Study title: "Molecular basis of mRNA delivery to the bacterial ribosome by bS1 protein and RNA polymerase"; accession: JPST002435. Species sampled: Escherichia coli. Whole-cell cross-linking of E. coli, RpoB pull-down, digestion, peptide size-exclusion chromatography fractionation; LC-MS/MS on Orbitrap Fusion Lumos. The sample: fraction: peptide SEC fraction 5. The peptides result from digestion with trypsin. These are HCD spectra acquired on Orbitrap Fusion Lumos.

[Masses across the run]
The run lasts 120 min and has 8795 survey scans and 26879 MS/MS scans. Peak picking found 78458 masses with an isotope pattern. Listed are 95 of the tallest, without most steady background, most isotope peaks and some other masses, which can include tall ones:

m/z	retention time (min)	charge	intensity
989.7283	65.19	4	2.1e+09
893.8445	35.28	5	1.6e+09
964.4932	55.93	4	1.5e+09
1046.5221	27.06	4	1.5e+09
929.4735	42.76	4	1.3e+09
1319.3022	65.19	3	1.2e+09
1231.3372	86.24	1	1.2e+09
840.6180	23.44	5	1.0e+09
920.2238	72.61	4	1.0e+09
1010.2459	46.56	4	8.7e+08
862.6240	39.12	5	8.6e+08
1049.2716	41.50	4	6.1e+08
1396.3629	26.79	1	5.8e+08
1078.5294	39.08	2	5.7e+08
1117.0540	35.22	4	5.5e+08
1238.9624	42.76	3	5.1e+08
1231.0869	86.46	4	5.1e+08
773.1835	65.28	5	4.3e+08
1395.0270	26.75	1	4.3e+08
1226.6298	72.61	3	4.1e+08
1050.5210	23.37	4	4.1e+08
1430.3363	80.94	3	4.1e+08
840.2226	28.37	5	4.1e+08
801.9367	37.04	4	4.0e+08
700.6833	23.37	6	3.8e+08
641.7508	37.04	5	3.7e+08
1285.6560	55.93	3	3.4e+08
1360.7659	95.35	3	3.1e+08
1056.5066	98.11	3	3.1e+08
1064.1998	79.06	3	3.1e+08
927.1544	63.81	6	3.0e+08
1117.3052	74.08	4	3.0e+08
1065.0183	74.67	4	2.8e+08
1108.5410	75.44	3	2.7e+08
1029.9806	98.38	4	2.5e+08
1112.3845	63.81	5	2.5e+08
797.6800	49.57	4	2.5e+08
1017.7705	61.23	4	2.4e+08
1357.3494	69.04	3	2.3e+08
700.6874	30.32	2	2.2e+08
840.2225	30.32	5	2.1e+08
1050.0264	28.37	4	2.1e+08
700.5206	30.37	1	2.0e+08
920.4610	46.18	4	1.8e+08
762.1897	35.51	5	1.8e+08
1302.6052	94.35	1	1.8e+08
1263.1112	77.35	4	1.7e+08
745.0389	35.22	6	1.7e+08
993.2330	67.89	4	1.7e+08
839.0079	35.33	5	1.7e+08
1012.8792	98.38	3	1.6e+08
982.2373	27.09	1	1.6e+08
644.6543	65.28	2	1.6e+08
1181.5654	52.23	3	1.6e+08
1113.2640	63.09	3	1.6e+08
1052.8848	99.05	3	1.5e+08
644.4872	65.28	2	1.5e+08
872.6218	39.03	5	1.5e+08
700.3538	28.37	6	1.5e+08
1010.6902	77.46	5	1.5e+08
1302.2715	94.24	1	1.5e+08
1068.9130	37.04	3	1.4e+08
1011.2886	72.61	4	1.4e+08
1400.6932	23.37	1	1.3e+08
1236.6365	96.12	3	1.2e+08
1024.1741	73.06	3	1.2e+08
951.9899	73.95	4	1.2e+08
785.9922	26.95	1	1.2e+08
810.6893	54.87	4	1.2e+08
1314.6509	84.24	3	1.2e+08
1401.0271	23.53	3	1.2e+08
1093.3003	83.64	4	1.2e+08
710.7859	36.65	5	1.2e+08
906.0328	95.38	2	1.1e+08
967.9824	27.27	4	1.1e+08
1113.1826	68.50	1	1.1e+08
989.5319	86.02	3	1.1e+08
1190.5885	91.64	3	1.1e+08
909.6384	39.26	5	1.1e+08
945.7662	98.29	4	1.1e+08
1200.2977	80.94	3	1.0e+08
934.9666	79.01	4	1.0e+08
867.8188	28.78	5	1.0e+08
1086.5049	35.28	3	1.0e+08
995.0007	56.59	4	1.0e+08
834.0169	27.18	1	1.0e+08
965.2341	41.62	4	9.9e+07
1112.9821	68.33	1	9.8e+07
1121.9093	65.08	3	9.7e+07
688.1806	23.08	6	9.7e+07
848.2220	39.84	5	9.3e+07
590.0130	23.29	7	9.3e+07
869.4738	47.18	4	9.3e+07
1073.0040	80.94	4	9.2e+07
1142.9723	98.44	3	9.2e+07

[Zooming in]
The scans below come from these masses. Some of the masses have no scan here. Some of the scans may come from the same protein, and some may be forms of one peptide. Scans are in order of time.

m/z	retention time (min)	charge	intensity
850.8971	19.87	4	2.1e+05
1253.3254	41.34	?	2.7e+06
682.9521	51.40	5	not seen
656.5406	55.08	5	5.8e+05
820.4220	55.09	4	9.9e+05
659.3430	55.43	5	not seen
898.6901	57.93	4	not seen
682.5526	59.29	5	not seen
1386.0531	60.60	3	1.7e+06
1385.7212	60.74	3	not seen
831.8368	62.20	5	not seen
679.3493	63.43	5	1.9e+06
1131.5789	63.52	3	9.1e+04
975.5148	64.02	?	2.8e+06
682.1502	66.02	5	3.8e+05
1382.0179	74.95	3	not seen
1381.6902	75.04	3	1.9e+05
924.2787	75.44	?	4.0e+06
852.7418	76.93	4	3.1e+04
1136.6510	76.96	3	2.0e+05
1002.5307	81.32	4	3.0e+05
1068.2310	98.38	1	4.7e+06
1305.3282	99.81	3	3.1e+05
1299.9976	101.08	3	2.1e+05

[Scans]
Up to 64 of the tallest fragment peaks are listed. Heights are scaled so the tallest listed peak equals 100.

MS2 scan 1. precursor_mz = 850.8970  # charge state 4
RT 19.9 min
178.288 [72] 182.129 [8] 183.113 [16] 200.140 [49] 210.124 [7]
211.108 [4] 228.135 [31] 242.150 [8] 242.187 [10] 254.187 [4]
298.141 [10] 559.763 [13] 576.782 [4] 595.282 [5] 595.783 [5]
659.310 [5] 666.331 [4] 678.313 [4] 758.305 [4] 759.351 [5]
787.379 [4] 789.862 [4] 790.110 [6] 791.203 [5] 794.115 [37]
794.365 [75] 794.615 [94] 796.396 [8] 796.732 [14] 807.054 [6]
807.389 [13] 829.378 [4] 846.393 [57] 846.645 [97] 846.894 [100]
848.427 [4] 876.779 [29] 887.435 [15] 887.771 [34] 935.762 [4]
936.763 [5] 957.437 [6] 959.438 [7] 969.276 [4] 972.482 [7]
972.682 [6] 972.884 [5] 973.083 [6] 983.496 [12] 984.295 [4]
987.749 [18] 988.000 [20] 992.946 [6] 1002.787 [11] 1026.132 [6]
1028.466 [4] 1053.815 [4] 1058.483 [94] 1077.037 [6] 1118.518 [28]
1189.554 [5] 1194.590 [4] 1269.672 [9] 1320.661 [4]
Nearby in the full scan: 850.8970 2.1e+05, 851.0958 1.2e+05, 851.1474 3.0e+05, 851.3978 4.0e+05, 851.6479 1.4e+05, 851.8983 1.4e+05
Fragment annotation: 1118.518 (y10) | 559.763 (y10++) | 1189.554 (y11 +A) | 595.282 (y11++) | 659.310 (y12++ +Q) | 759.351 (y14++ +AE) | 935.762 (y26+++) | 959.438 (y27+++ +A) | 1026.132 (y29+++ +AE) | 1058.483 (y30+++ +P) | 794.115 (y30++++) | 228.135 (b2 +QV) | 210.124 (b2-H2O) | 211.108 (b2-NH3) | 200.140 (a2) | 846.393 (p-H2O++++) | 846.645 (p-NH3++++) | 242.150 (internal-VAA) | 298.141 (internal-PAE) | 595.783 (y11++ M+1) | 794.365 (y30++++ M+1) | 794.615 (y30++++ M+2) | 846.894 (p-NH3++++ M+1)
Interpretation: QVPAEAEEMGGEKVEEVAAEQAPNDEKEMGAK (confidence 0.90)
Protein: Uncharacterized protein YffS (yffS, P76550)

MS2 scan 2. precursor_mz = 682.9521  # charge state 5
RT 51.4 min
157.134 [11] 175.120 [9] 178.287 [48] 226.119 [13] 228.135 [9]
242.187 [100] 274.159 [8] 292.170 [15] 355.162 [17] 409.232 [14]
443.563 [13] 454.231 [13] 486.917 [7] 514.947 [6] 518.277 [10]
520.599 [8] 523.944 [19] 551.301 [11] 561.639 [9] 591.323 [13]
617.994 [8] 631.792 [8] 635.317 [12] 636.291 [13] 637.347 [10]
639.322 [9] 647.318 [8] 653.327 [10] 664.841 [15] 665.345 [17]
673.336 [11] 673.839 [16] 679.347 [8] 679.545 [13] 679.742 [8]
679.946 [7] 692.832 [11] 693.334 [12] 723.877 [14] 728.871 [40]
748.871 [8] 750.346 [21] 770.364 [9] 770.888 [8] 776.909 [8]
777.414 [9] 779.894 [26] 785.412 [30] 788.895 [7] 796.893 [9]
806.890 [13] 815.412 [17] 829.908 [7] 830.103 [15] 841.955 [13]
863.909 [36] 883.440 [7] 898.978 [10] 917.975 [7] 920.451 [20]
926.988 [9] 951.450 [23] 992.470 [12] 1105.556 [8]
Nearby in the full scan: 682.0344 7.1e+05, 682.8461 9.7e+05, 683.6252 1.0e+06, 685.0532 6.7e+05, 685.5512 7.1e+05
Fragment annotation: 175.120 (y1 +R) | 409.232 (y3 +PH) | 639.322 (y5 +ET) | 770.364 (y6 +M) | 883.440 (y7 +L) | 636.291 (y11++) | 692.832 (y12++ +L) | 750.346 (y13++ +D) | 806.890 (y14++ +L) | 863.909 (y15++ +N) | 920.451 (y16++ +L) | 591.323 (b11++) | 664.841 (b12++ +M[Oxidation]) | 443.563 (b12+++) | 728.871 (b13++ +Q) | 785.412 (b14++ +L) | 523.944 (b14+++) | 841.955 (b15++ +L) | 561.639 (b15+++) | 898.978 (b16++ +N) | 637.347 (b17+++ +L) | 665.345 (b12++ M+1) | 693.334 (y12++ M+1)
Interpretation: KSLIAGHMTEIM[Oxidation]QLLNLDLADDSLMETPHR isolated at M+2 (confidence 0.85)
Protein: GTP cyclohydrolase 1 (folE, P0A6T7)

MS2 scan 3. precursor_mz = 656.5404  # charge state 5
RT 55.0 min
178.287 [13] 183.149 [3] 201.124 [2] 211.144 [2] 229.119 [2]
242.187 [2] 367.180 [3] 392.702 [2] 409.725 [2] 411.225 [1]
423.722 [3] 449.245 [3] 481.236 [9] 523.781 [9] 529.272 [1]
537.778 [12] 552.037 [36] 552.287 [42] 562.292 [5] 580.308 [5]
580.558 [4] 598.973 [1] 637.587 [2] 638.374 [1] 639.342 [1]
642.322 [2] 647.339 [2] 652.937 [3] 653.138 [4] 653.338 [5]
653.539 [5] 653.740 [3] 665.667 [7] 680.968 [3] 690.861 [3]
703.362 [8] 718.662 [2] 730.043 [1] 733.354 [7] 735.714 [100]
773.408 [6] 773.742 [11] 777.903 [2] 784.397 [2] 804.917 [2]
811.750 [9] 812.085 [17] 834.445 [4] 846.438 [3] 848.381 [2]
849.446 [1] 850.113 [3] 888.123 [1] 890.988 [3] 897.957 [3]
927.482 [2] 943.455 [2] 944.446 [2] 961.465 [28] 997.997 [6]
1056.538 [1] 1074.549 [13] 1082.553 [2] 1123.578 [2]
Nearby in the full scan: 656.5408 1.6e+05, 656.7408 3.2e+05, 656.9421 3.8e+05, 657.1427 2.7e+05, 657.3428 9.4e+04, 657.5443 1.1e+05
Fragment annotation: 647.339 (y5) | 784.397 (y6 +H) | 392.702 (y6++) | 449.245 (y7++ +L) | 1123.578 (y9 +PE) | 562.292 (y9++) | 690.861 (y11++ +KE) | 804.917 (y13++ +LD) | 897.957 (y14++ +W) | 598.973 (y14+++) | 997.997 (y16++ +AE) | 665.667 (y16+++) | 703.362 (y17+++ +I) | 735.714 (y18+++ +P) | 773.408 (y19+++ +L) | 811.750 (y20+++ +D) | 849.446 (y21+++ +L) | 242.187 (b2 +LK) | 733.354 (b6) | 367.180 (b6++) | 846.438 (b7 +L) | 423.722 (b7++) | 961.465 (b8 +D) | 481.236 (b8++) | 1074.549 (b9 +L) | 537.778 (b9++) | 943.455 (b8-H2O) | 944.446 (b8-NH3) | 1056.538 (b9-H2O) | 652.937 (p-H2O^5) | 653.138 (p-NH3^5) | 183.149 (internal-LP-CO) | 201.124 (internal-DL-CO) | 211.144 (internal-LP) | 229.119 (internal-DL) | 411.225 (internal-PIAE) | 653.338 (p-NH3^5 M+1) | 653.539 (p-NH3^5 M+2) | 653.740 (p-NH3^5 M+3) | 773.742 (y19+++ M+1) | 812.085 (y20+++ M+1)
Interpretation: LKNDFDLDLPIAEWLDKEPELHEETLR (confidence 0.99)
Protein: Protein translocase subunit SecA (secA, P10408)

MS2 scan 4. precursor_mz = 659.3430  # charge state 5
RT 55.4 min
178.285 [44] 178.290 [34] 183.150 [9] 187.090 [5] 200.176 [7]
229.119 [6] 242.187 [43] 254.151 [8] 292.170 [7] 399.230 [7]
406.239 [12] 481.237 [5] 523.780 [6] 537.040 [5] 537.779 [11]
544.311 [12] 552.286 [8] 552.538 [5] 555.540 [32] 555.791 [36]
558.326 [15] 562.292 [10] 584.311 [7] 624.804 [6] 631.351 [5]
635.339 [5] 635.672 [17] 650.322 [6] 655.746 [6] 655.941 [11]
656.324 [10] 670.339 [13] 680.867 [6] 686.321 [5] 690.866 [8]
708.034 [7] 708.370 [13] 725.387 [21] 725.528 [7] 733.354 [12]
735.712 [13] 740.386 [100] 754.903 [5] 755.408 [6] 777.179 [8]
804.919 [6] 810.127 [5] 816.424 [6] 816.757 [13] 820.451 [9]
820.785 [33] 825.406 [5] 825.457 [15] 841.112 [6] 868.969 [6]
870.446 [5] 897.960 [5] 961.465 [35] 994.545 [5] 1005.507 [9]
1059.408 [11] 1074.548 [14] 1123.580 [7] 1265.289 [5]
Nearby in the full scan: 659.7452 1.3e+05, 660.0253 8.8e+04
Fragment annotation: 1123.580 (y9) | 562.292 (y9++) | 690.866 (y11++ +KE) | 804.919 (y13++ +LD) | 897.960 (y14++ +W) | 670.339 (y16+++ +AE[Methyl]) | 708.034 (y17+++ +I) | 740.386 (y18+++ +P) | 816.424 (y20+++ +DL) | 242.187 (b2 +LK) | 733.354 (b6) | 961.465 (b8 +LD) | 481.237 (b8++) | 1074.548 (b9 +L) | 537.779 (b9++) | 655.746 (p-H2O^5) | 655.941 (p-NH3^5) | 708.370 (y17+++ M+1) | 816.757 (y20+++ M+1)
Interpretation: LKNDFDLDLPIAE[Methyl]WLDKEPELHEETLR (confidence 0.35)
Protein: Protein translocase subunit SecA (secA, P10408), if the peptide is right

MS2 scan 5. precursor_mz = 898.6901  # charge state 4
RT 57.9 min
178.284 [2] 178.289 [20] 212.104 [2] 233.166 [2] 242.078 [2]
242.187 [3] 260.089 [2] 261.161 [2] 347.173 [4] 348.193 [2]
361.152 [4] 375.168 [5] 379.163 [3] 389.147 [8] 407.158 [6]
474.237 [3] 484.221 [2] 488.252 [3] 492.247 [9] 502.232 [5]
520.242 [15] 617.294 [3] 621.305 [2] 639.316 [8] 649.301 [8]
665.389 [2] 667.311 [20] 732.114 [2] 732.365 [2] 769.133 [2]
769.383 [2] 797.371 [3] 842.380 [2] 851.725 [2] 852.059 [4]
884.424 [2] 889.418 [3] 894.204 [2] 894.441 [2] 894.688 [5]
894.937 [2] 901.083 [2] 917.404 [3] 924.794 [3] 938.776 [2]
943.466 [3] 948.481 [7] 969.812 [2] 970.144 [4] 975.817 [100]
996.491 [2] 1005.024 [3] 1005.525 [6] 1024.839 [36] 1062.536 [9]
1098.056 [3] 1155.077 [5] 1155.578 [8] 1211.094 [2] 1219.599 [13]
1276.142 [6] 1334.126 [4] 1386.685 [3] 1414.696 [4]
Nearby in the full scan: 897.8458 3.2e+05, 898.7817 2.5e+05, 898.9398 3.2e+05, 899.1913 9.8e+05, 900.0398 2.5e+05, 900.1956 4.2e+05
Fragment annotation: 665.389 (y5) | 948.481 (y16++) | 1005.024 (y17++ +L) | 1062.536 (y18++ +D) | 1098.056 (y19++ +A) | 1155.077 (y20++ +N) | 1219.599 (y21++ +E) | 1276.142 (y22++ +I) | 1414.696 (y25++ +GGY) | 943.466 (y25+++) | 975.817 (y26+++ +P) | 1024.839 (y27+++ +F) | 260.089 (b3 +N[Deamidated]GS) | 407.158 (b4 +F) | 520.242 (b5 +L) | 667.311 (b6 +F) | 242.187 (y2-H2O) | 1211.094 (y21-NH3++) | 242.078 (b3-H2O) | 389.147 (b4-H2O) | 502.232 (b5-H2O) | 649.301 (b6-H2O) | 379.163 (a4) | 492.247 (a5) | 639.316 (a6) | 894.441 (p-NH3++++) | 212.104 (internal-PGG) | 233.166 (internal-FL-CO) | 261.161 (internal-FL) | 348.193 (internal-SFL) | 375.168 (internal-PGGY) | 488.252 (internal-PGGYI) | 617.294 (internal-PGGYIE) | 894.688 (p-NH3++++ M+1) | 894.937 (p-NH3++++ M+2) | 1005.525 (y17++ M+1) | 1155.578 (y20++ M+1)
Interpretation: N[Deamidated]GSFLFPGGYIENADLSSYRPITSHSDEYLIK (confidence 0.90)
Protein: Hydrogenase-2 large chain (hybC, P0ACE1)

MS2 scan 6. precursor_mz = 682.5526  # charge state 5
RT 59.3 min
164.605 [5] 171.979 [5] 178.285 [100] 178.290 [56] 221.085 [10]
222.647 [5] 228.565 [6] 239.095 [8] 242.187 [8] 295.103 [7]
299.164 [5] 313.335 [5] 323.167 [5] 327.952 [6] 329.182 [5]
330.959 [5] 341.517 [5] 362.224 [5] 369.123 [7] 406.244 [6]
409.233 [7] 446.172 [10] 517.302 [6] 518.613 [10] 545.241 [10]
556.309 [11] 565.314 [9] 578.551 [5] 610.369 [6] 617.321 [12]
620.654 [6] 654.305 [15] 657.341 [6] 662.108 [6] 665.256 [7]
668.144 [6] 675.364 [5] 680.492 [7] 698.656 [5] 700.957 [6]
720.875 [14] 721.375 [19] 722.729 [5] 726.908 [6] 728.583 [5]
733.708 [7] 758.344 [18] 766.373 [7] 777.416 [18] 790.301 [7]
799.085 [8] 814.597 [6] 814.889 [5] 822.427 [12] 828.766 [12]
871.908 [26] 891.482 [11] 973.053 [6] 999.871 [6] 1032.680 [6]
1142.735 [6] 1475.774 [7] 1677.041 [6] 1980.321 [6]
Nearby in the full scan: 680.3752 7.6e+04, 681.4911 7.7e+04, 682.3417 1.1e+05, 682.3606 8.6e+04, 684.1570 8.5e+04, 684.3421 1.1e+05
Fragment annotation: 409.233 (y3 +PHR) | 758.344 (y13++) | 814.889 (y14++ +L) | 871.908 (y15++ +N) | 720.875 (b13++) | 777.416 (b14++ +L) | 518.613 (b14+++) | 556.309 (b15+++ +L) | 721.375 (b13++ M+1)
Interpretation: KSLIAGHMTEIMQLLNLDLADDSLM[Oxidation]ETPHR (confidence 0.60)
Protein: GTP cyclohydrolase 1 (folE, P0A6T7), if the peptide is right

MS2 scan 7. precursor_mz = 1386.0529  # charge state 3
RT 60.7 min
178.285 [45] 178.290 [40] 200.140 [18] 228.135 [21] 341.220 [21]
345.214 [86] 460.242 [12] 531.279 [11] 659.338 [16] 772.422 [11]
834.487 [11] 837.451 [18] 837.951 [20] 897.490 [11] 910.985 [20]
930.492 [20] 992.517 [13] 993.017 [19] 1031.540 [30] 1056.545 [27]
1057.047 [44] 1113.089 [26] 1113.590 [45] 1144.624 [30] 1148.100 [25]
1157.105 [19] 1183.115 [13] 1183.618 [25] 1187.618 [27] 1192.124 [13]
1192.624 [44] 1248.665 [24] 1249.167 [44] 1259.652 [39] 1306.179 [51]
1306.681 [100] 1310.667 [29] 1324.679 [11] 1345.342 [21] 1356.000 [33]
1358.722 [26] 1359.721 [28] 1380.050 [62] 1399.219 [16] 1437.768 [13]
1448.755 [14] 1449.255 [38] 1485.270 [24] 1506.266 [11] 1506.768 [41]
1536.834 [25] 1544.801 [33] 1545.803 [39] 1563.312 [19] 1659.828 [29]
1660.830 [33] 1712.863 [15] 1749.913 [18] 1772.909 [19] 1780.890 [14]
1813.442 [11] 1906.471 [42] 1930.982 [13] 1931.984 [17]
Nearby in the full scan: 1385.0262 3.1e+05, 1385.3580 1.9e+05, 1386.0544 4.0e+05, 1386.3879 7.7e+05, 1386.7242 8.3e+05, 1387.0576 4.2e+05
Fragment annotation: 345.214 (y3 +PTK) | 460.242 (y4 +D) | 531.279 (y5 +A) | 659.338 (y6 +Q) | 772.422 (y7 +L) | 930.492 (y9 +SA) | 1031.540 (y10 +T) | 1144.624 (y11 +I) | 1259.652 (y12 +D) | 1358.722 (y13 +V) | 1544.801 (y14 +W) | 1659.828 (y15 +D) | 1772.909 (y16 +L) | 1930.982 (y18 +SA) | 228.135 (b2 +NI) | 341.220 (b3 +I) | 834.487 (b8) | 1187.618 (b11 +THD) | 1324.679 (b12 +H) | 1437.768 (b13 +I) | 1536.834 (b14 +V) | 837.451 (b15++ +H) | 910.985 (b16++ +F) | 992.517 (b17++ +Y) | 1056.545 (b18++ +Q) | 1113.089 (b19++ +L) | 1192.124 (b21++ +SA) | 1248.665 (b22++ +L) | 1306.179 (b23++ +D) | 1399.219 (b24++ +W) | 1448.755 (b25++ +V) | 1506.266 (b26++ +D) | 1306.681 (b12-H2O) | 1148.100 (b20-NH3++) | 1183.115 (b21-H2O++) | 1183.618 (b21-NH3++) | 200.140 (a2) | 1380.050 (p-NH3+++) | 837.951 (b15++ M+1) | 993.017 (b17++ M+1) | 1057.047 (b18++ M+1) | 1113.590 (b19++ M+1) | 1192.624 (b21++ M+1) | 1249.167 (b22++ M+1) | 1359.721 (y13 M+1) | 1449.255 (b25++ M+1) | 1506.768 (b26++ M+1) | 1545.803 (y14 M+1) | 1660.830 (y15 M+1) | 1931.984 (y18 M+1)
Interpretation: NIILAAHTTHDHIVHFYQLSALDWVDITSALQADPTK isolated at M+1 (confidence 0.85) or NIILAAHTTHDHIVHFYQ[Deamidated]LSALDWVDITSALQADPTK (confidence 0.05)
The 1 Da shift has two readings: isotope or deamidation.
Protein: Hydrogenase-2 large chain (hybC, P0ACE1)

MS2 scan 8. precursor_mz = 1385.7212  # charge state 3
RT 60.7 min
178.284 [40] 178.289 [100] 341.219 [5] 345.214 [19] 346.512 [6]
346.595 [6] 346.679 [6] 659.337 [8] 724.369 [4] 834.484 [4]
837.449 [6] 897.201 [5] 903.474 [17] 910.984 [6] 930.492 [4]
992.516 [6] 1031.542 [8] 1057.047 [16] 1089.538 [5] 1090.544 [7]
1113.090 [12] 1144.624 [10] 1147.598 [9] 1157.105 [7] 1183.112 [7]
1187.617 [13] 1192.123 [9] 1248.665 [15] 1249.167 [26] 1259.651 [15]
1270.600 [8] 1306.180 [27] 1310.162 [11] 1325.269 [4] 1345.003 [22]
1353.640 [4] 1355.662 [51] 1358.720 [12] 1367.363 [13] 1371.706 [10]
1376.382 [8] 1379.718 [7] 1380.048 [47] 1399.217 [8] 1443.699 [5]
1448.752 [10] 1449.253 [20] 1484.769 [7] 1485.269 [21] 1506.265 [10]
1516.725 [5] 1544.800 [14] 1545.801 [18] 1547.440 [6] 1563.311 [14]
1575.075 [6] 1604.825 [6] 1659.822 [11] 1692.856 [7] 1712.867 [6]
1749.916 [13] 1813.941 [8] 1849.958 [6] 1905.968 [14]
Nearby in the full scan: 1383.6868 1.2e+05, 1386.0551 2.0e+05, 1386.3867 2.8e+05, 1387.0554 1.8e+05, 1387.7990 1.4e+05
Fragment annotation: 345.214 (y3 +PTK) | 659.337 (y6 +QAD) | 930.492 (y9 +SAL) | 1031.542 (y10 +T) | 1144.624 (y11 +I) | 1259.651 (y12 +D) | 1358.720 (y13 +V) | 1544.800 (y14 +W) | 1659.822 (y15 +D) | 1310.162 (y23++) | 1484.769 (y26++ +HIV) | 341.219 (b3 +NII) | 834.484 (b8) | 1187.617 (b11 +THD) | 837.449 (b15++) | 910.984 (b16++ +F) | 992.516 (b17++ +Y) | 1113.090 (b19++ +QL) | 1192.123 (b21++ +SA) | 1248.665 (b22++ +L) | 1306.180 (b23++ +D) | 1399.217 (b24++ +W) | 1448.752 (b25++ +V) | 1506.265 (b26++ +D) | 1905.968 (b34++) | 1147.598 (b20-H2O++) | 1183.112 (b21-H2O++) | 1604.825 (b28-NH3++) | 1379.718 (p-H2O+++) | 1380.048 (p-NH3+++) | 1249.167 (b22++ M+1) | 1449.253 (b25++ M+1) | 1485.269 (y26++ M+1) | 1545.801 (y14 M+1)
Interpretation: NIILAAHTTHDHIVHFYQLSALDWVDITSALQADPTK (confidence 0.99)
Protein: Hydrogenase-2 large chain (hybC, P0ACE1)

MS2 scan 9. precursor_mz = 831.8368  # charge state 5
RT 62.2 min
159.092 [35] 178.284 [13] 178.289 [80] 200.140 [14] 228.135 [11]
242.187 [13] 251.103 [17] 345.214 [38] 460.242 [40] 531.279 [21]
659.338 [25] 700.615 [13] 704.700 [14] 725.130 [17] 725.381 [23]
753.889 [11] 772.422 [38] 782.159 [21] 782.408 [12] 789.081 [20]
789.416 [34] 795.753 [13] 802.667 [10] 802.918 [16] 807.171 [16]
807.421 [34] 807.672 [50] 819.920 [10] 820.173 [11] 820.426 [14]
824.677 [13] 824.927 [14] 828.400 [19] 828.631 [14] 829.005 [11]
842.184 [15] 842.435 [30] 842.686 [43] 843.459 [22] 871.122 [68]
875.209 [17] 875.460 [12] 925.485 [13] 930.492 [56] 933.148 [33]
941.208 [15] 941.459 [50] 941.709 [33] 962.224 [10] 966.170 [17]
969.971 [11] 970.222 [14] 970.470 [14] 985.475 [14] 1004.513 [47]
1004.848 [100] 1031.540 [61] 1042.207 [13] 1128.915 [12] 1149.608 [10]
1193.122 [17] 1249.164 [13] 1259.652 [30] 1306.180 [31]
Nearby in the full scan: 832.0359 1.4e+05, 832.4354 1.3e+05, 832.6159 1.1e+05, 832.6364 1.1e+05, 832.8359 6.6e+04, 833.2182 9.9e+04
Same neutral mass as scan 8, at another charge. Shared peaks include scan 8's b23++, y3, y6, y9, y10 and y12.
Fragment annotation: 345.214 (y3 +PTK) | 460.242 (y4 +D) | 531.279 (y5 +A) | 659.338 (y6 +Q) | 772.422 (y7 +L) | 843.459 (y8 +A) | 930.492 (y9 +S) | 1031.540 (y10 +T) | 1259.652 (y12 +DI) | 228.135 (b2 +NI) | 704.700 (b18+++) | 1306.180 (b23++) | 871.122 (b23+++) | 933.148 (b24+++ +W) | 966.170 (b25+++ +V) | 1004.513 (b26+++ +D) | 1042.207 (b27+++ +I) | 200.140 (a2) | 159.092 (imm. W) | 1004.848 (b26+++ M+1)
Interpretation: NIILAAHTTHDHIVHFYQLSALDWVDITSALQADPTK (confidence 0.90)
Protein: Hydrogenase-2 large chain (hybC, P0ACE1)

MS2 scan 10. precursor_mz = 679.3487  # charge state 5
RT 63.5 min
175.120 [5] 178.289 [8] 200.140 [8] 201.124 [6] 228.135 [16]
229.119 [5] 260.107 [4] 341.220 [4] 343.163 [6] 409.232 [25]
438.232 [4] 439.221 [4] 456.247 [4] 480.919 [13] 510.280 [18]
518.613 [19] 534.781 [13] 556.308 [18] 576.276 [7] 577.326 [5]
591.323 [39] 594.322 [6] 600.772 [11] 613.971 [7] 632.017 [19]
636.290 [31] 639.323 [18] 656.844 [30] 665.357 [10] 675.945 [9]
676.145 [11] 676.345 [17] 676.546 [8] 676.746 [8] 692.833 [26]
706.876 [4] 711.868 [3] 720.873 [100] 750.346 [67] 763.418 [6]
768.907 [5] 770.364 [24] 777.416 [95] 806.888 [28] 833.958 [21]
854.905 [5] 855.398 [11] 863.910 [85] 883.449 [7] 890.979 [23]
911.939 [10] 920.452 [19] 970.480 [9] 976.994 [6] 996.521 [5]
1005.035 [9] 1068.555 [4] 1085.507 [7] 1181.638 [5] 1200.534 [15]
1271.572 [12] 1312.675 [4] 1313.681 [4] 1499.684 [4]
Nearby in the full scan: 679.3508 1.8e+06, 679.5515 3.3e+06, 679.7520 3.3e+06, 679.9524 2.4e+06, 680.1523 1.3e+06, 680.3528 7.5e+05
Fragment annotation: 175.120 (y1 +R) | 409.232 (y3 +PH) | 510.280 (y4 +T) | 639.323 (y5 +E) | 770.364 (y6 +M) | 883.449 (y7 +L) | 970.480 (y8 +S) | 1085.507 (y9 +D) | 1200.534 (y10 +D) | 600.772 (y10++) | 1271.572 (y11 +A) | 636.290 (y11++) | 692.833 (y12++ +L) | 1499.684 (y13 +D) | 750.346 (y13++) | 806.888 (y14++ +L) | 863.910 (y15++ +N) | 576.276 (y15+++) | 920.452 (y16++ +L) | 613.971 (y16+++) | 976.994 (y17++ +L) | 1068.555 (b10) | 534.781 (b10++) | 1181.638 (b11 +I) | 591.323 (b11++) | 1312.675 (b12 +M) | 656.844 (b12++) | 438.232 (b12+++) | 720.873 (b13++ +Q) | 480.919 (b13+++) | 777.416 (b14++ +L) | 518.613 (b14+++) | 833.958 (b15++ +L) | 556.308 (b15+++) | 890.979 (b16++ +N) | 594.322 (b16+++) | 632.017 (b17+++ +L) | 1005.035 (b18++ +D) | 854.905 (y15-H2O++) | 855.398 (y15-NH3++) | 911.939 (y16-NH3++) | 711.868 (b13-H2O++) | 768.907 (b14-NH3++) | 996.521 (b18-NH3++) | 675.945 (p-NH3^5) | 200.140 (internal-LN-CO) | 201.124 (internal-SL) | 228.135 (internal-LN) | 229.119 (internal-LD) | 260.107 (internal-MQ) | 341.220 (internal-LLN) | 343.163 (internal-NLD) | 456.247 (internal-LNLD) | 676.145 (p-NH3^5 M+1) | 676.345 (p-NH3^5 M+2) | 676.546 (p-NH3^5 M+3) | 1313.681 (b12 M+1)
Interpretation: KSLIAGHMTEIMQLLNLDLADDSLMETPHR (confidence 0.99)
Protein: GTP cyclohydrolase 1 (folE, P0A6T7)

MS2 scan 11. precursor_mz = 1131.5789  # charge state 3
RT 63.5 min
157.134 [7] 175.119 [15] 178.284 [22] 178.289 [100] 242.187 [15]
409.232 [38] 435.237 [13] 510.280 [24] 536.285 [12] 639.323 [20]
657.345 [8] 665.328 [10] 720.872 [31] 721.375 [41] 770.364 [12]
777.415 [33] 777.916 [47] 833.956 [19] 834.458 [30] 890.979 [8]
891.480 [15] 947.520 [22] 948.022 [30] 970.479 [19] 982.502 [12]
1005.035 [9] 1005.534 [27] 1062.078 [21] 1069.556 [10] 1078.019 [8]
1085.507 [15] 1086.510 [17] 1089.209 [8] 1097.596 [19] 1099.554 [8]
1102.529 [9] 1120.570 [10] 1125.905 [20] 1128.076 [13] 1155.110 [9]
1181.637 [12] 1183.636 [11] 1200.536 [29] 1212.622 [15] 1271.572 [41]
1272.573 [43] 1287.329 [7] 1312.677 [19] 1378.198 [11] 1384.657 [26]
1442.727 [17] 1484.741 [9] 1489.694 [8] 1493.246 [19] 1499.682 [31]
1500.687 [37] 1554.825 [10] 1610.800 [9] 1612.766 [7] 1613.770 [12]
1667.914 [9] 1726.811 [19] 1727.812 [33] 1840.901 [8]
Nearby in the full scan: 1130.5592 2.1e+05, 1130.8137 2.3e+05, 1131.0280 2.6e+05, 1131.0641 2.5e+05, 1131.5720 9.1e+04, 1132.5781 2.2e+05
The same neutral mass as scan 10, in a different charge state and at about the same time. Recurring here: that scan's y4, y5, y6, y8, y9, y10, y11 and y13.
Fragment annotation: 175.119 (y1 +R) | 409.232 (y3 +PH) | 510.280 (y4 +T) | 639.323 (y5 +E) | 770.364 (y6 +M) | 970.479 (y8 +SL) | 1085.507 (y9 +D) | 1200.536 (y10 +D) | 1271.572 (y11 +A) | 1384.657 (y12 +L) | 1499.682 (y13 +D) | 1612.766 (y14 +L) | 1726.811 (y15 +N) | 1181.637 (b11) | 1312.677 (b12 +M) | 720.872 (b13++ +Q) | 777.415 (b14++ +L) | 833.956 (b15++ +L) | 890.979 (b16++ +N) | 947.520 (b17++ +L) | 1005.035 (b18++ +D) | 1125.905 (p-NH3+++) | 721.375 (b13++ M+1) | 777.916 (b14++ M+1) | 834.458 (b15++ M+1) | 891.480 (b16++ M+1) | 948.022 (b17++ M+1) | 1086.510 (y9 M+1) | 1272.573 (y11 M+1) | 1500.687 (y13 M+1) | 1613.770 (y14 M+1) | 1727.812 (y15 M+1)
Interpretation: KSLIAGHMTEIMQLLNLDLADDSLMETPHR (confidence 0.99)
Protein: GTP cyclohydrolase 1 (folE, P0A6T7)

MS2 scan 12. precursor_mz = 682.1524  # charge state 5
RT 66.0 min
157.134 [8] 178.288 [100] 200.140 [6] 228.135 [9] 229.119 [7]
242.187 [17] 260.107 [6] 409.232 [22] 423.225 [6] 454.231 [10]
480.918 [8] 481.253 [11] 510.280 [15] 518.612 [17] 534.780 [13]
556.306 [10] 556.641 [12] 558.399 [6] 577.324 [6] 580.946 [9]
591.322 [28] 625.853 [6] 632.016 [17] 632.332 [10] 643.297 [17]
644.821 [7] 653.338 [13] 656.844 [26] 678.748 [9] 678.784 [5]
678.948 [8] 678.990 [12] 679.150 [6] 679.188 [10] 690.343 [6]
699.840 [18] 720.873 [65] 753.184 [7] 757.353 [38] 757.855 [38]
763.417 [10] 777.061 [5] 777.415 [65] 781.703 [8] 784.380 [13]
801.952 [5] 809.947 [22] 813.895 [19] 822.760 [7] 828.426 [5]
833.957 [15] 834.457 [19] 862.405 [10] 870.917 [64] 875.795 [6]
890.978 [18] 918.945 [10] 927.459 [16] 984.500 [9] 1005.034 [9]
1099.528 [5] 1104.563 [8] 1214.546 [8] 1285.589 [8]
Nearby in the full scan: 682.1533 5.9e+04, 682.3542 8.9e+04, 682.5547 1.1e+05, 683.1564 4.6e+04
Against scan 11, this peptide measures about 14.01 Da heavier. Recurring here: that scan's b13++, b14++, b15++, b16++, b18++, y3 and y4. Moved by the same mass: scan 11's y5 to 653.338, y6 to 784.380, y8 to 984.500, y9 to 1099.528, y10 to 1214.546.
Fragment annotation: 409.232 (y3 +PHR) | 510.280 (y4 +T) | 653.338 (y5 +E[Methyl]) | 784.380 (y6 +M) | 984.500 (y8 +SL) | 1099.528 (y9 +D) | 1214.546 (y10 +D) | 1285.589 (y11 +A) | 643.297 (y11++) | 699.840 (y12++ +L) | 757.353 (y13++ +D) | 813.895 (y14++ +L) | 870.917 (y15++ +N) | 580.946 (y15+++) | 927.459 (y16++ +L) | 534.780 (b10++) | 591.322 (b11++ +I) | 656.844 (b12++ +M) | 720.873 (b13++ +Q) | 480.918 (b13+++) | 777.415 (b14++ +L) | 518.612 (b14+++) | 833.957 (b15++ +L) | 556.306 (b15+++) | 890.978 (b16++ +N) | 632.016 (b17+++ +L) | 1005.034 (b18++ +D) | 862.405 (y15-NH3++) | 918.945 (y16-NH3++) | 678.748 (p-NH3^5) | 200.140 (internal-LN-CO) | 228.135 (internal-LN) | 229.119 (internal-LD) | 260.107 (internal-MQ) | 481.253 (b13+++ M+1) | 556.641 (b15+++ M+1) | 678.948 (p-NH3^5 M+1) | 679.150 (p-NH3^5 M+2) | 757.855 (y13++ M+1) | 834.457 (b15++ M+1)
Interpretation: KSLIAGHMTEIMQLLNLDLADDSLME[Methyl]TPHR (confidence 0.90)
Protein: GTP cyclohydrolase 1 (folE, P0A6T7)

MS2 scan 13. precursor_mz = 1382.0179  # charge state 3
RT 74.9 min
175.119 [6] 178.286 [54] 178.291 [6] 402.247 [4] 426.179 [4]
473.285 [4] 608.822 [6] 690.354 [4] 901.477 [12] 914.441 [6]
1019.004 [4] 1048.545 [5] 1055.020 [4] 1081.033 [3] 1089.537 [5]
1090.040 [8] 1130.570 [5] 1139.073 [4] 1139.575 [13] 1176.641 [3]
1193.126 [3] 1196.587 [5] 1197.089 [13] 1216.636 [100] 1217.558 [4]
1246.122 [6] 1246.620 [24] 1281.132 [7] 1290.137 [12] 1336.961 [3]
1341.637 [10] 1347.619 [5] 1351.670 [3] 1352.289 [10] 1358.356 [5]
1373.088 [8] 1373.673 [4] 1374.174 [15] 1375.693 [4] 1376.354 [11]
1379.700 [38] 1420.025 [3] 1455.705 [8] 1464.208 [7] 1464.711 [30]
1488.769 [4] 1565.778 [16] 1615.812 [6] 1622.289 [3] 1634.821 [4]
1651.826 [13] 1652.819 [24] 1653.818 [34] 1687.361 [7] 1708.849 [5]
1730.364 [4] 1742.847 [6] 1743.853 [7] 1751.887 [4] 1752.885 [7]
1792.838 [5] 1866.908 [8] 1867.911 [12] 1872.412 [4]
Fragment annotation: 175.119 (y1 +R) | 402.247 (y3 +QV) | 473.285 (y4 +A) | 901.477 (y8) | 1048.545 (y9 +F) | 1216.636 (y11 +PA) | 608.822 (y11++) | 1379.700 (y12 +Y) | 690.354 (y12++) | 1565.778 (y13 +W) | 1652.819 (y14 +S) | 1751.887 (y15 +V) | 1866.908 (y16 +D) | 1019.004 (y18++ +AV) | 1246.620 (y23++) | 914.441 (b8) | 1375.693 (b12) | 1488.769 (b13 +L) | 1651.826 (b14 +Y) | 1708.849 (b15 +G) | 1089.537 (b20++) | 1139.073 (b21++ +V) | 1196.587 (b22++ +D) | 1246.122 (b23++ +V) | 1464.208 (b26++ +SWY) | 426.179 (b3-H2O) | 1081.033 (b20-NH3++) | 1130.570 (b21-NH3++) | 1281.132 (b24-NH3++) | 1373.673 (b25-H2O++) | 1374.174 (b25-NH3++) | 1455.705 (b26-NH3++) | 1090.040 (b20++ M+1) | 1139.575 (b21++ M+1) | 1197.089 (b22++ M+1) | 1464.711 (b26++ M+1) | 1653.818 (y14 M+1) | 1752.885 (y15 M+1) | 1867.911 (y16 M+1)
Interpretation: EWQQLTGAPLHNLYGPTEAAVDVSWYPAFGEELAQVR isolated at M+1 (confidence 0.80)
Protein: Enterobactin synthase component F (entF, Q8XBV9), if the peptide is right

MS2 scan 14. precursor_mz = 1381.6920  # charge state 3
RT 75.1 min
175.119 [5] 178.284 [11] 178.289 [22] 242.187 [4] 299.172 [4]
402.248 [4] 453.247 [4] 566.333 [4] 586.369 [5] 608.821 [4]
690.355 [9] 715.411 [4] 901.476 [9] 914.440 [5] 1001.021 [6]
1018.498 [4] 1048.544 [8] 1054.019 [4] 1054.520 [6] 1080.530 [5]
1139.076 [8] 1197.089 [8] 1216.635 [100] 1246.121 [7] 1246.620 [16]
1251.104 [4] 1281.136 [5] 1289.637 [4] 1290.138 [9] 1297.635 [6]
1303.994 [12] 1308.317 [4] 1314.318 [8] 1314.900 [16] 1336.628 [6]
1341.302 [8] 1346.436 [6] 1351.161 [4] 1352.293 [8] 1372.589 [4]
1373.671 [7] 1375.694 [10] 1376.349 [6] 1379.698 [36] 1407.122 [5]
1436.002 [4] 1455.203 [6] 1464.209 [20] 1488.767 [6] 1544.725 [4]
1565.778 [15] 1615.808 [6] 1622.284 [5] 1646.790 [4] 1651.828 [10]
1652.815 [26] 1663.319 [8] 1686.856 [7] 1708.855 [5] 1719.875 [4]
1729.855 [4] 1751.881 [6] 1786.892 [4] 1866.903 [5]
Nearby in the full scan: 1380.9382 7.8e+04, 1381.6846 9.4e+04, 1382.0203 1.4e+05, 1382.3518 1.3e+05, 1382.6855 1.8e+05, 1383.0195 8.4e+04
Fragment annotation: 175.119 (y1 +R) | 402.248 (y3 +QV) | 586.369 (y5 +LA) | 715.411 (y6 +E) | 901.476 (y8 +GE) | 1048.544 (y9 +F) | 1216.635 (y11 +PA) | 608.821 (y11++) | 1379.698 (y12 +Y) | 690.355 (y12++) | 1565.778 (y13 +W) | 1652.815 (y14 +S) | 1751.881 (y15 +V) | 1866.903 (y16 +D) | 1246.620 (y23++) | 1729.855 (y32++) | 914.440 (b8) | 1488.767 (b13) | 1651.828 (b14 +Y) | 1708.855 (b15 +G) | 1018.498 (b18++ +PTE) | 1054.019 (b19++ +A) | 1139.076 (b21++ +AV) | 1246.121 (b23++ +DV) | 1289.637 (b24++ +S) | 1464.209 (b26++ +WY) | 1080.530 (b20-H2O++) | 1373.671 (b25-H2O++) | 1455.203 (b26-H2O++) | 299.172 (internal-AQV) | 1054.520 (b19++ M+1) | 1290.138 (b24++ M+1)
Interpretation: EWQQLTGAPLHNLYGPTEAAVDVSWYPAFGEELAQVR (confidence 0.99)
Protein: Enterobactin synthase component F (entF, Q8XBV9)

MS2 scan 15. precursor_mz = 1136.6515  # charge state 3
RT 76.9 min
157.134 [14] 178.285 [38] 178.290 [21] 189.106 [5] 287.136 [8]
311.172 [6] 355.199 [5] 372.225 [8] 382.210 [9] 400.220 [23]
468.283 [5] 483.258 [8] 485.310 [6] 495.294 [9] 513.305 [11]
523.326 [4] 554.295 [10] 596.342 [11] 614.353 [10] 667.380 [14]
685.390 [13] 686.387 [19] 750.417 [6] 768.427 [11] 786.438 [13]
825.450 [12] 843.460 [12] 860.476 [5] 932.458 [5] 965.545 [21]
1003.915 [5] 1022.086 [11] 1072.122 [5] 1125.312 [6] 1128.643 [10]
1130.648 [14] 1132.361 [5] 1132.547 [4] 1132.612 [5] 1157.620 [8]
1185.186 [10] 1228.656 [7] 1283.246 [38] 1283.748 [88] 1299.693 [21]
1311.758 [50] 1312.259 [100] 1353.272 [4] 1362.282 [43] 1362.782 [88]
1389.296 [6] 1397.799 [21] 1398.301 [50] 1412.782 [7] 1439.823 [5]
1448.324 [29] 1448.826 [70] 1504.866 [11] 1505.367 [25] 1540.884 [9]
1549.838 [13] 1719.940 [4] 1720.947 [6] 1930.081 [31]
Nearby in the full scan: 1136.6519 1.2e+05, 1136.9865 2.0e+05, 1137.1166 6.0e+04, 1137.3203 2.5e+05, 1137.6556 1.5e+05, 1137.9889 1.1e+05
Fragment annotation: 686.387 (y6) | 1157.620 (y10) | 1228.656 (y11 +A) | 1299.693 (y12 +A) | 1412.782 (y13 +I) | 1549.838 (y14 +H) | 1719.940 (y16 +GI) | 860.476 (y16++) | 1930.081 (y18 +PL) | 965.545 (y18++) | 1022.086 (y19++ +L) | 1128.643 (y21++ +NV) | 1185.186 (y22++ +L) | 1283.246 (y24++ +PV) | 1311.758 (y25++ +G) | 1362.282 (y26++ +T) | 1397.799 (y27++ +A) | 1448.324 (y28++ +T) | 1504.866 (y29++ +L) | 400.220 (b5) | 513.305 (b6 +L) | 614.353 (b7 +T) | 685.390 (b8 +A) | 786.438 (b9 +T) | 843.460 (b10 +G) | 1389.296 (y27-NH3++) | 1439.823 (y28-NH3++) | 311.172 (b4-H2O) | 382.210 (b5-H2O) | 495.294 (b6-H2O) | 596.342 (b7-H2O) | 667.380 (b8-H2O) | 768.427 (b9-H2O) | 825.450 (b10-H2O) | 1353.272 (b28-NH3++) | 372.225 (a5) | 485.310 (a6) | 1130.648 (p-H2O+++) | 287.136 (internal-GSAA) | 355.199 (internal-TGPV) | 523.326 (internal-PVLNV) | 1283.748 (y24++ M+1) | 1312.259 (y25++ M+1) | 1362.782 (y26++ M+1) | 1398.301 (y27++ M+1) | 1448.826 (y28++ M+1) | 1505.367 (y29++ M+1) | 1720.947 (y16 M+1)
Interpretation: LGSAALTATGPVLNVLPLGIHIAAQETLPELATR (confidence 0.99)
Protein: Enterobactin synthase component F (entF, Q8XBV9)

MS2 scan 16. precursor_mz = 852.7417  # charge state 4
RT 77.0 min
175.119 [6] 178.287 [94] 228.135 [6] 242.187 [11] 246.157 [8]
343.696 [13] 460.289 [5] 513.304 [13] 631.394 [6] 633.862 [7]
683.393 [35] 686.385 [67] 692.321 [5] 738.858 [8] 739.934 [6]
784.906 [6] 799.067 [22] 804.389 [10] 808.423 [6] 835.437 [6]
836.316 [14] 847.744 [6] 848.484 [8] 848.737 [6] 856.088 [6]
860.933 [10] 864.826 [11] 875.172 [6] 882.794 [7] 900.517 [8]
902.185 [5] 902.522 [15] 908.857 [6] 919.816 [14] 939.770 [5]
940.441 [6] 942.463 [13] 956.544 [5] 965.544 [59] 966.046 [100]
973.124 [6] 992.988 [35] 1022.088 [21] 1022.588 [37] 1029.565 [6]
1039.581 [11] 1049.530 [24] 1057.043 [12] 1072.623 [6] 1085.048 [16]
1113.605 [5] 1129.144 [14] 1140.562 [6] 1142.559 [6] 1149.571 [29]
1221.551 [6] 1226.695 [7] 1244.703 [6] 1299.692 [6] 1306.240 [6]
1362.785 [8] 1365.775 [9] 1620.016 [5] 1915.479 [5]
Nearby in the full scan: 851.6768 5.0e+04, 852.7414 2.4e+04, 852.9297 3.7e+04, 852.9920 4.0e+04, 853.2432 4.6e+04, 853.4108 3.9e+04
Same neutral mass as scan 15, at another charge and at about the same time. The peaks in common include scan 15's b6, y6, y12, y18++ and y19++.
Fragment annotation: 175.119 (y1 +R) | 460.289 (y4 +LAT) | 686.385 (y6 +PE) | 343.696 (y6++) | 900.517 (y8 +TL) | 1029.565 (y9 +E) | 1299.692 (y12 +AAQ) | 965.544 (y18++) | 1022.088 (y19++ +L) | 513.304 (b6) | 1039.581 (b12) | 1365.775 (b15 +LNV) | 956.544 (y18-H2O++) | 848.484 (p-NH3++++) | 631.394 (internal-PLGIHI) | 848.737 (p-NH3++++ M+1) | 966.046 (y18++ M+1) | 1022.588 (y19++ M+1)
Interpretation: LGSAALTATGPVLNVLPLGIHIAAQETLPELATR (confidence 0.90)
Protein: Enterobactin synthase component F (entF, Q8XBV9)

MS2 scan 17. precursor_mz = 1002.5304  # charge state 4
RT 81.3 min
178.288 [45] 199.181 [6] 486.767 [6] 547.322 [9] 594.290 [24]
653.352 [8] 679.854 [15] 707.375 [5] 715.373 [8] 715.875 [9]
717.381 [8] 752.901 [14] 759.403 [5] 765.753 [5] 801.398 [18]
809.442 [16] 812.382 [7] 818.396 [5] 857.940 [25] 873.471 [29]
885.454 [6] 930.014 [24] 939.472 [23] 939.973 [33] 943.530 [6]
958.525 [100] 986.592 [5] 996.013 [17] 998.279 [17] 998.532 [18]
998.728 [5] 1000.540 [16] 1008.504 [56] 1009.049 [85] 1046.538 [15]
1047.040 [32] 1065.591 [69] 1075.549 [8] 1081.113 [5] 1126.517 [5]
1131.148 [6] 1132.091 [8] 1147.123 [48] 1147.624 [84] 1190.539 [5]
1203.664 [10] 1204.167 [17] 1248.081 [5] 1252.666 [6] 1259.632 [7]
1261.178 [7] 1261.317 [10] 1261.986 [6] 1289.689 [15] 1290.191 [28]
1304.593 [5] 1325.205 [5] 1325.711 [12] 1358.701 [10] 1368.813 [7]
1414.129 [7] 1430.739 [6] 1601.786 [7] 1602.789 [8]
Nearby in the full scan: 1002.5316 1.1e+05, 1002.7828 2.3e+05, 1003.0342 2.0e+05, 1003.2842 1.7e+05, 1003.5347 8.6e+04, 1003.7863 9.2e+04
Fragment annotation: 547.322 (y5) | 759.403 (y7 +PD) | 486.767 (y9++ +GR) | 653.352 (y12++ +GYL) | 717.381 (y13++ +Q) | 752.901 (y14++ +A) | 809.442 (y15++ +L) | 873.471 (y16++ +Q) | 930.014 (y17++ +I) | 958.525 (y18++ +G) | 1009.049 (y19++ +T) | 1065.591 (y20++ +L) | 1147.123 (y21++ +Y) | 1203.664 (y22++ +L) | 1261.178 (y23++ +D) | 1289.689 (y24++ +G) | 1325.205 (y25++ +A) | 1000.540 (y29+++) | 812.382 (b7) | 1008.504 (b9 +PV) | 1259.632 (b12 +PPG) | 1358.701 (b13 +V) | 679.854 (b13++) | 715.373 (b14++ +A) | 1601.786 (b16 +GD) | 801.398 (b16++) | 857.940 (b17++ +L) | 939.472 (b18++ +Y) | 996.013 (b19++ +L) | 1046.538 (b20++ +T) | 1252.666 (y23-NH3++) | 199.181 (a2) | 998.279 (p-NH3++++) | 715.875 (b14++ M+1) | 939.973 (b18++ M+1) | 998.532 (p-NH3++++ M+1) | 1047.040 (b20++ M+1) | 1147.624 (y21++ M+1) | 1204.167 (y22++ M+1) | 1290.191 (y24++ M+1) | 1325.711 (y25++ M+1) | 1602.789 (b16 M+1)
Interpretation: ILDAMMHPVPPGVAGDLYLTGIQLAQGYLGRPDLTASR (confidence 0.99)
Protein: Enterobactin synthase component F (entF, Q8XBV9)

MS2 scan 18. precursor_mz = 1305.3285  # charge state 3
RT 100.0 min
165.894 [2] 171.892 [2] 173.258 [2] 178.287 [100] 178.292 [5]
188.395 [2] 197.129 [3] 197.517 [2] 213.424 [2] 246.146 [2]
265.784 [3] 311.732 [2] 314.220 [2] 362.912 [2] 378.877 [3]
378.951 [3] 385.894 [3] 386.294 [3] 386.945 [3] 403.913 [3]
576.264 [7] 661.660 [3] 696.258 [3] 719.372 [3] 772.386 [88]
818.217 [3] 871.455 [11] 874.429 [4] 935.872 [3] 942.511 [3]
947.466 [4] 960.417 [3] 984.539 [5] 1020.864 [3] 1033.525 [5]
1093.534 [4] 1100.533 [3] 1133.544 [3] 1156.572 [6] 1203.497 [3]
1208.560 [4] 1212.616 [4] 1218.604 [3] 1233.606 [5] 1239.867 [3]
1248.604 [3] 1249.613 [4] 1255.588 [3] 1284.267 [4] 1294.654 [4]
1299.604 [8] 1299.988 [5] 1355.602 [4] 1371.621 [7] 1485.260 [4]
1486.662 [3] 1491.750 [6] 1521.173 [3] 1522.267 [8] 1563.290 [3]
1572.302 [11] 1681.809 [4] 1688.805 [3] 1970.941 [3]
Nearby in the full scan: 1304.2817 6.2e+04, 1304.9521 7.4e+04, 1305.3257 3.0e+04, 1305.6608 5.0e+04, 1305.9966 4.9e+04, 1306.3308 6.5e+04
Fragment annotation: 576.264 (y5) | 772.386 (y7 +PV) | 871.455 (y8 +V) | 984.539 (y9 +L) | 1093.534 (b10) | 1208.560 (b11 +D) | 1371.621 (b12 +Y)
Interpretation: YAENINAGLFDYPVLM[Oxidation]AADILLYQTNLVPVGEDQK (confidence 0.60)
Protein: Tryptophan--tRNA ligase (trpS, P00954), if the peptide is right

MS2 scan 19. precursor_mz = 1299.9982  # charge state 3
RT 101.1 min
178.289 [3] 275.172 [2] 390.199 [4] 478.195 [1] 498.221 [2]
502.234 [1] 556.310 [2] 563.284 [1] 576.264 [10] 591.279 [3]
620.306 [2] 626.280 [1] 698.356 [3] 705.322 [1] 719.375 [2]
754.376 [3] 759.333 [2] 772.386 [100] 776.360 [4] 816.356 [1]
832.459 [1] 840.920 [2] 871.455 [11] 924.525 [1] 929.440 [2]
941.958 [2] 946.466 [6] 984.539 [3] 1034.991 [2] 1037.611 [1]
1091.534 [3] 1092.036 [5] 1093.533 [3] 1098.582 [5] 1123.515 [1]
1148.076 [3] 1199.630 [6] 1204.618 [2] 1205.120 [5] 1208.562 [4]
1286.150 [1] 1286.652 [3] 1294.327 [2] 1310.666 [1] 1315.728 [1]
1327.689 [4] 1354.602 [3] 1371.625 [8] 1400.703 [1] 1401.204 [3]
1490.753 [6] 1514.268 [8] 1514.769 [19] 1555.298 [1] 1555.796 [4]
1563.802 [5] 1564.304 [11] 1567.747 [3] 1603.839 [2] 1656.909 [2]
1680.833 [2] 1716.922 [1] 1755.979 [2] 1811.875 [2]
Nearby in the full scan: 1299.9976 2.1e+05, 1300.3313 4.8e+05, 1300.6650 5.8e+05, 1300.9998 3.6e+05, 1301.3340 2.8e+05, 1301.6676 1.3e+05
Fragment annotation: 275.172 (y2 +QK) | 390.199 (y3 +D) | 576.264 (y5 +GE) | 772.386 (y7 +PV) | 871.455 (y8 +V) | 984.539 (y9 +L) | 1098.582 (y10 +N) | 1199.630 (y11 +T) | 1327.689 (y12 +Q) | 1490.753 (y13 +Y) | 1603.839 (y14 +L) | 1716.922 (y15 +L) | 478.195 (b4) | 591.279 (b5 +I) | 705.322 (b6 +N) | 776.360 (b7 +A) | 946.466 (b9 +GL) | 1093.533 (b10 +F) | 1208.562 (b11 +D) | 1371.625 (b12 +Y) | 1567.747 (b14 +PV) | 1680.833 (b15 +L) | 1811.875 (b16 +M) | 754.376 (y7-H2O) | 1310.666 (y12-NH3) | 759.333 (b7-NH3) | 816.356 (b8-NH3) | 929.440 (b9-NH3) | 1354.602 (b12-NH3) | 563.284 (a5) | 1294.327 (p-NH3+++) | 498.221 (internal-PVGED) | 626.280 (internal-PVGEDQ)
Interpretation: YAENINAGLFDYPVLMAADILLYQTNLVPVGEDQK (confidence 0.99)
Protein: Tryptophan--tRNA ligase (trpS, P00954)

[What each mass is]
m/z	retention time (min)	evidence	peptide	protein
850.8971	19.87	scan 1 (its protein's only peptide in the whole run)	QVPAEAEEMGGEKVEEVAAEQAPNDEKEMGAK	yffS (rests on one peptide)
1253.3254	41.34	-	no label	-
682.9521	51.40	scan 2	KSLIAGHMTEIM[Oxidation]QLLNLDLADDSLMETPHR isolated at M+2	folE
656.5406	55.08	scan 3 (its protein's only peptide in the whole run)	LKNDFDLDLPIAEWLDKEPELHEETLR	secA (rests on one peptide)
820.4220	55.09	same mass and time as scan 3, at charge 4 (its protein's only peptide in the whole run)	LKNDFDLDLPIAEWLDKEPELHEETLR	secA (rests on one peptide)
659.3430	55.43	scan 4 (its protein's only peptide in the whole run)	LKNDFDLDLPIAE[Methyl]WLDKEPELHEETLR (only a guess)	secA, if the peptide is right (rests on one peptide)
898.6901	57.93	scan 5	N[Deamidated]GSFLFPGGYIENADLSSYRPITSHSDEYLIK	hybC
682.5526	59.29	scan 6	KSLIAGHMTEIMQLLNLDLADDSLM[Oxidation]ETPHR (uncertain)	folE, if the peptide is right
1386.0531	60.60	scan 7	NIILAAHTTHDHIVHFYQLSALDWVDITSALQADPTK isolated at M+1	hybC
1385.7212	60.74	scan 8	NIILAAHTTHDHIVHFYQLSALDWVDITSALQADPTK	hybC
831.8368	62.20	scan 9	NIILAAHTTHDHIVHFYQLSALDWVDITSALQADPTK	hybC
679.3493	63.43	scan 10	KSLIAGHMTEIMQLLNLDLADDSLMETPHR	folE
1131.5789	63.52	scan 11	KSLIAGHMTEIMQLLNLDLADDSLMETPHR	folE
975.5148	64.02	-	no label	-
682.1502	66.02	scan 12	KSLIAGHMTEIMQLLNLDLADDSLME[Methyl]TPHR	folE
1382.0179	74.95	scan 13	EWQQLTGAPLHNLYGPTEAAVDVSWYPAFGEELAQVR isolated at M+1 (uncertain)	entF, if the peptide is right
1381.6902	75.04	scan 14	EWQQLTGAPLHNLYGPTEAAVDVSWYPAFGEELAQVR	entF
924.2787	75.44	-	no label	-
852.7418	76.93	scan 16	LGSAALTATGPVLNVLPLGIHIAAQETLPELATR	entF
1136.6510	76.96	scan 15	LGSAALTATGPVLNVLPLGIHIAAQETLPELATR	entF
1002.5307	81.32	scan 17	ILDAMMHPVPPGVAGDLYLTGIQLAQGYLGRPDLTASR	entF
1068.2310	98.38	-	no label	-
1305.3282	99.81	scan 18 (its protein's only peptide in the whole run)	YAENINAGLFDYPVLM[Oxidation]AADILLYQTNLVPVGEDQK (uncertain)	trpS, if the peptide is right (rests on one peptide)
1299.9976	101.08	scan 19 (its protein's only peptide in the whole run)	YAENINAGLFDYPVLMAADILLYQTNLVPVGEDQK	trpS (rests on one peptide)

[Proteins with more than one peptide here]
- Scans 5, 7, 8 and 9: 2 peptides of Hydrogenase-2 large chain (hybC, P0ACE1). These scans cover residues 93-129 and 294-325 of its 567 residues.
- Scans 14, 15, 16 and 17: 3 peptides of Enterobactin synthase component F (entF, Q8XBV9). These scans cover residues 279-312, 733-769 and 786-823 of its 1293 residues. Scan 13 may belong here too.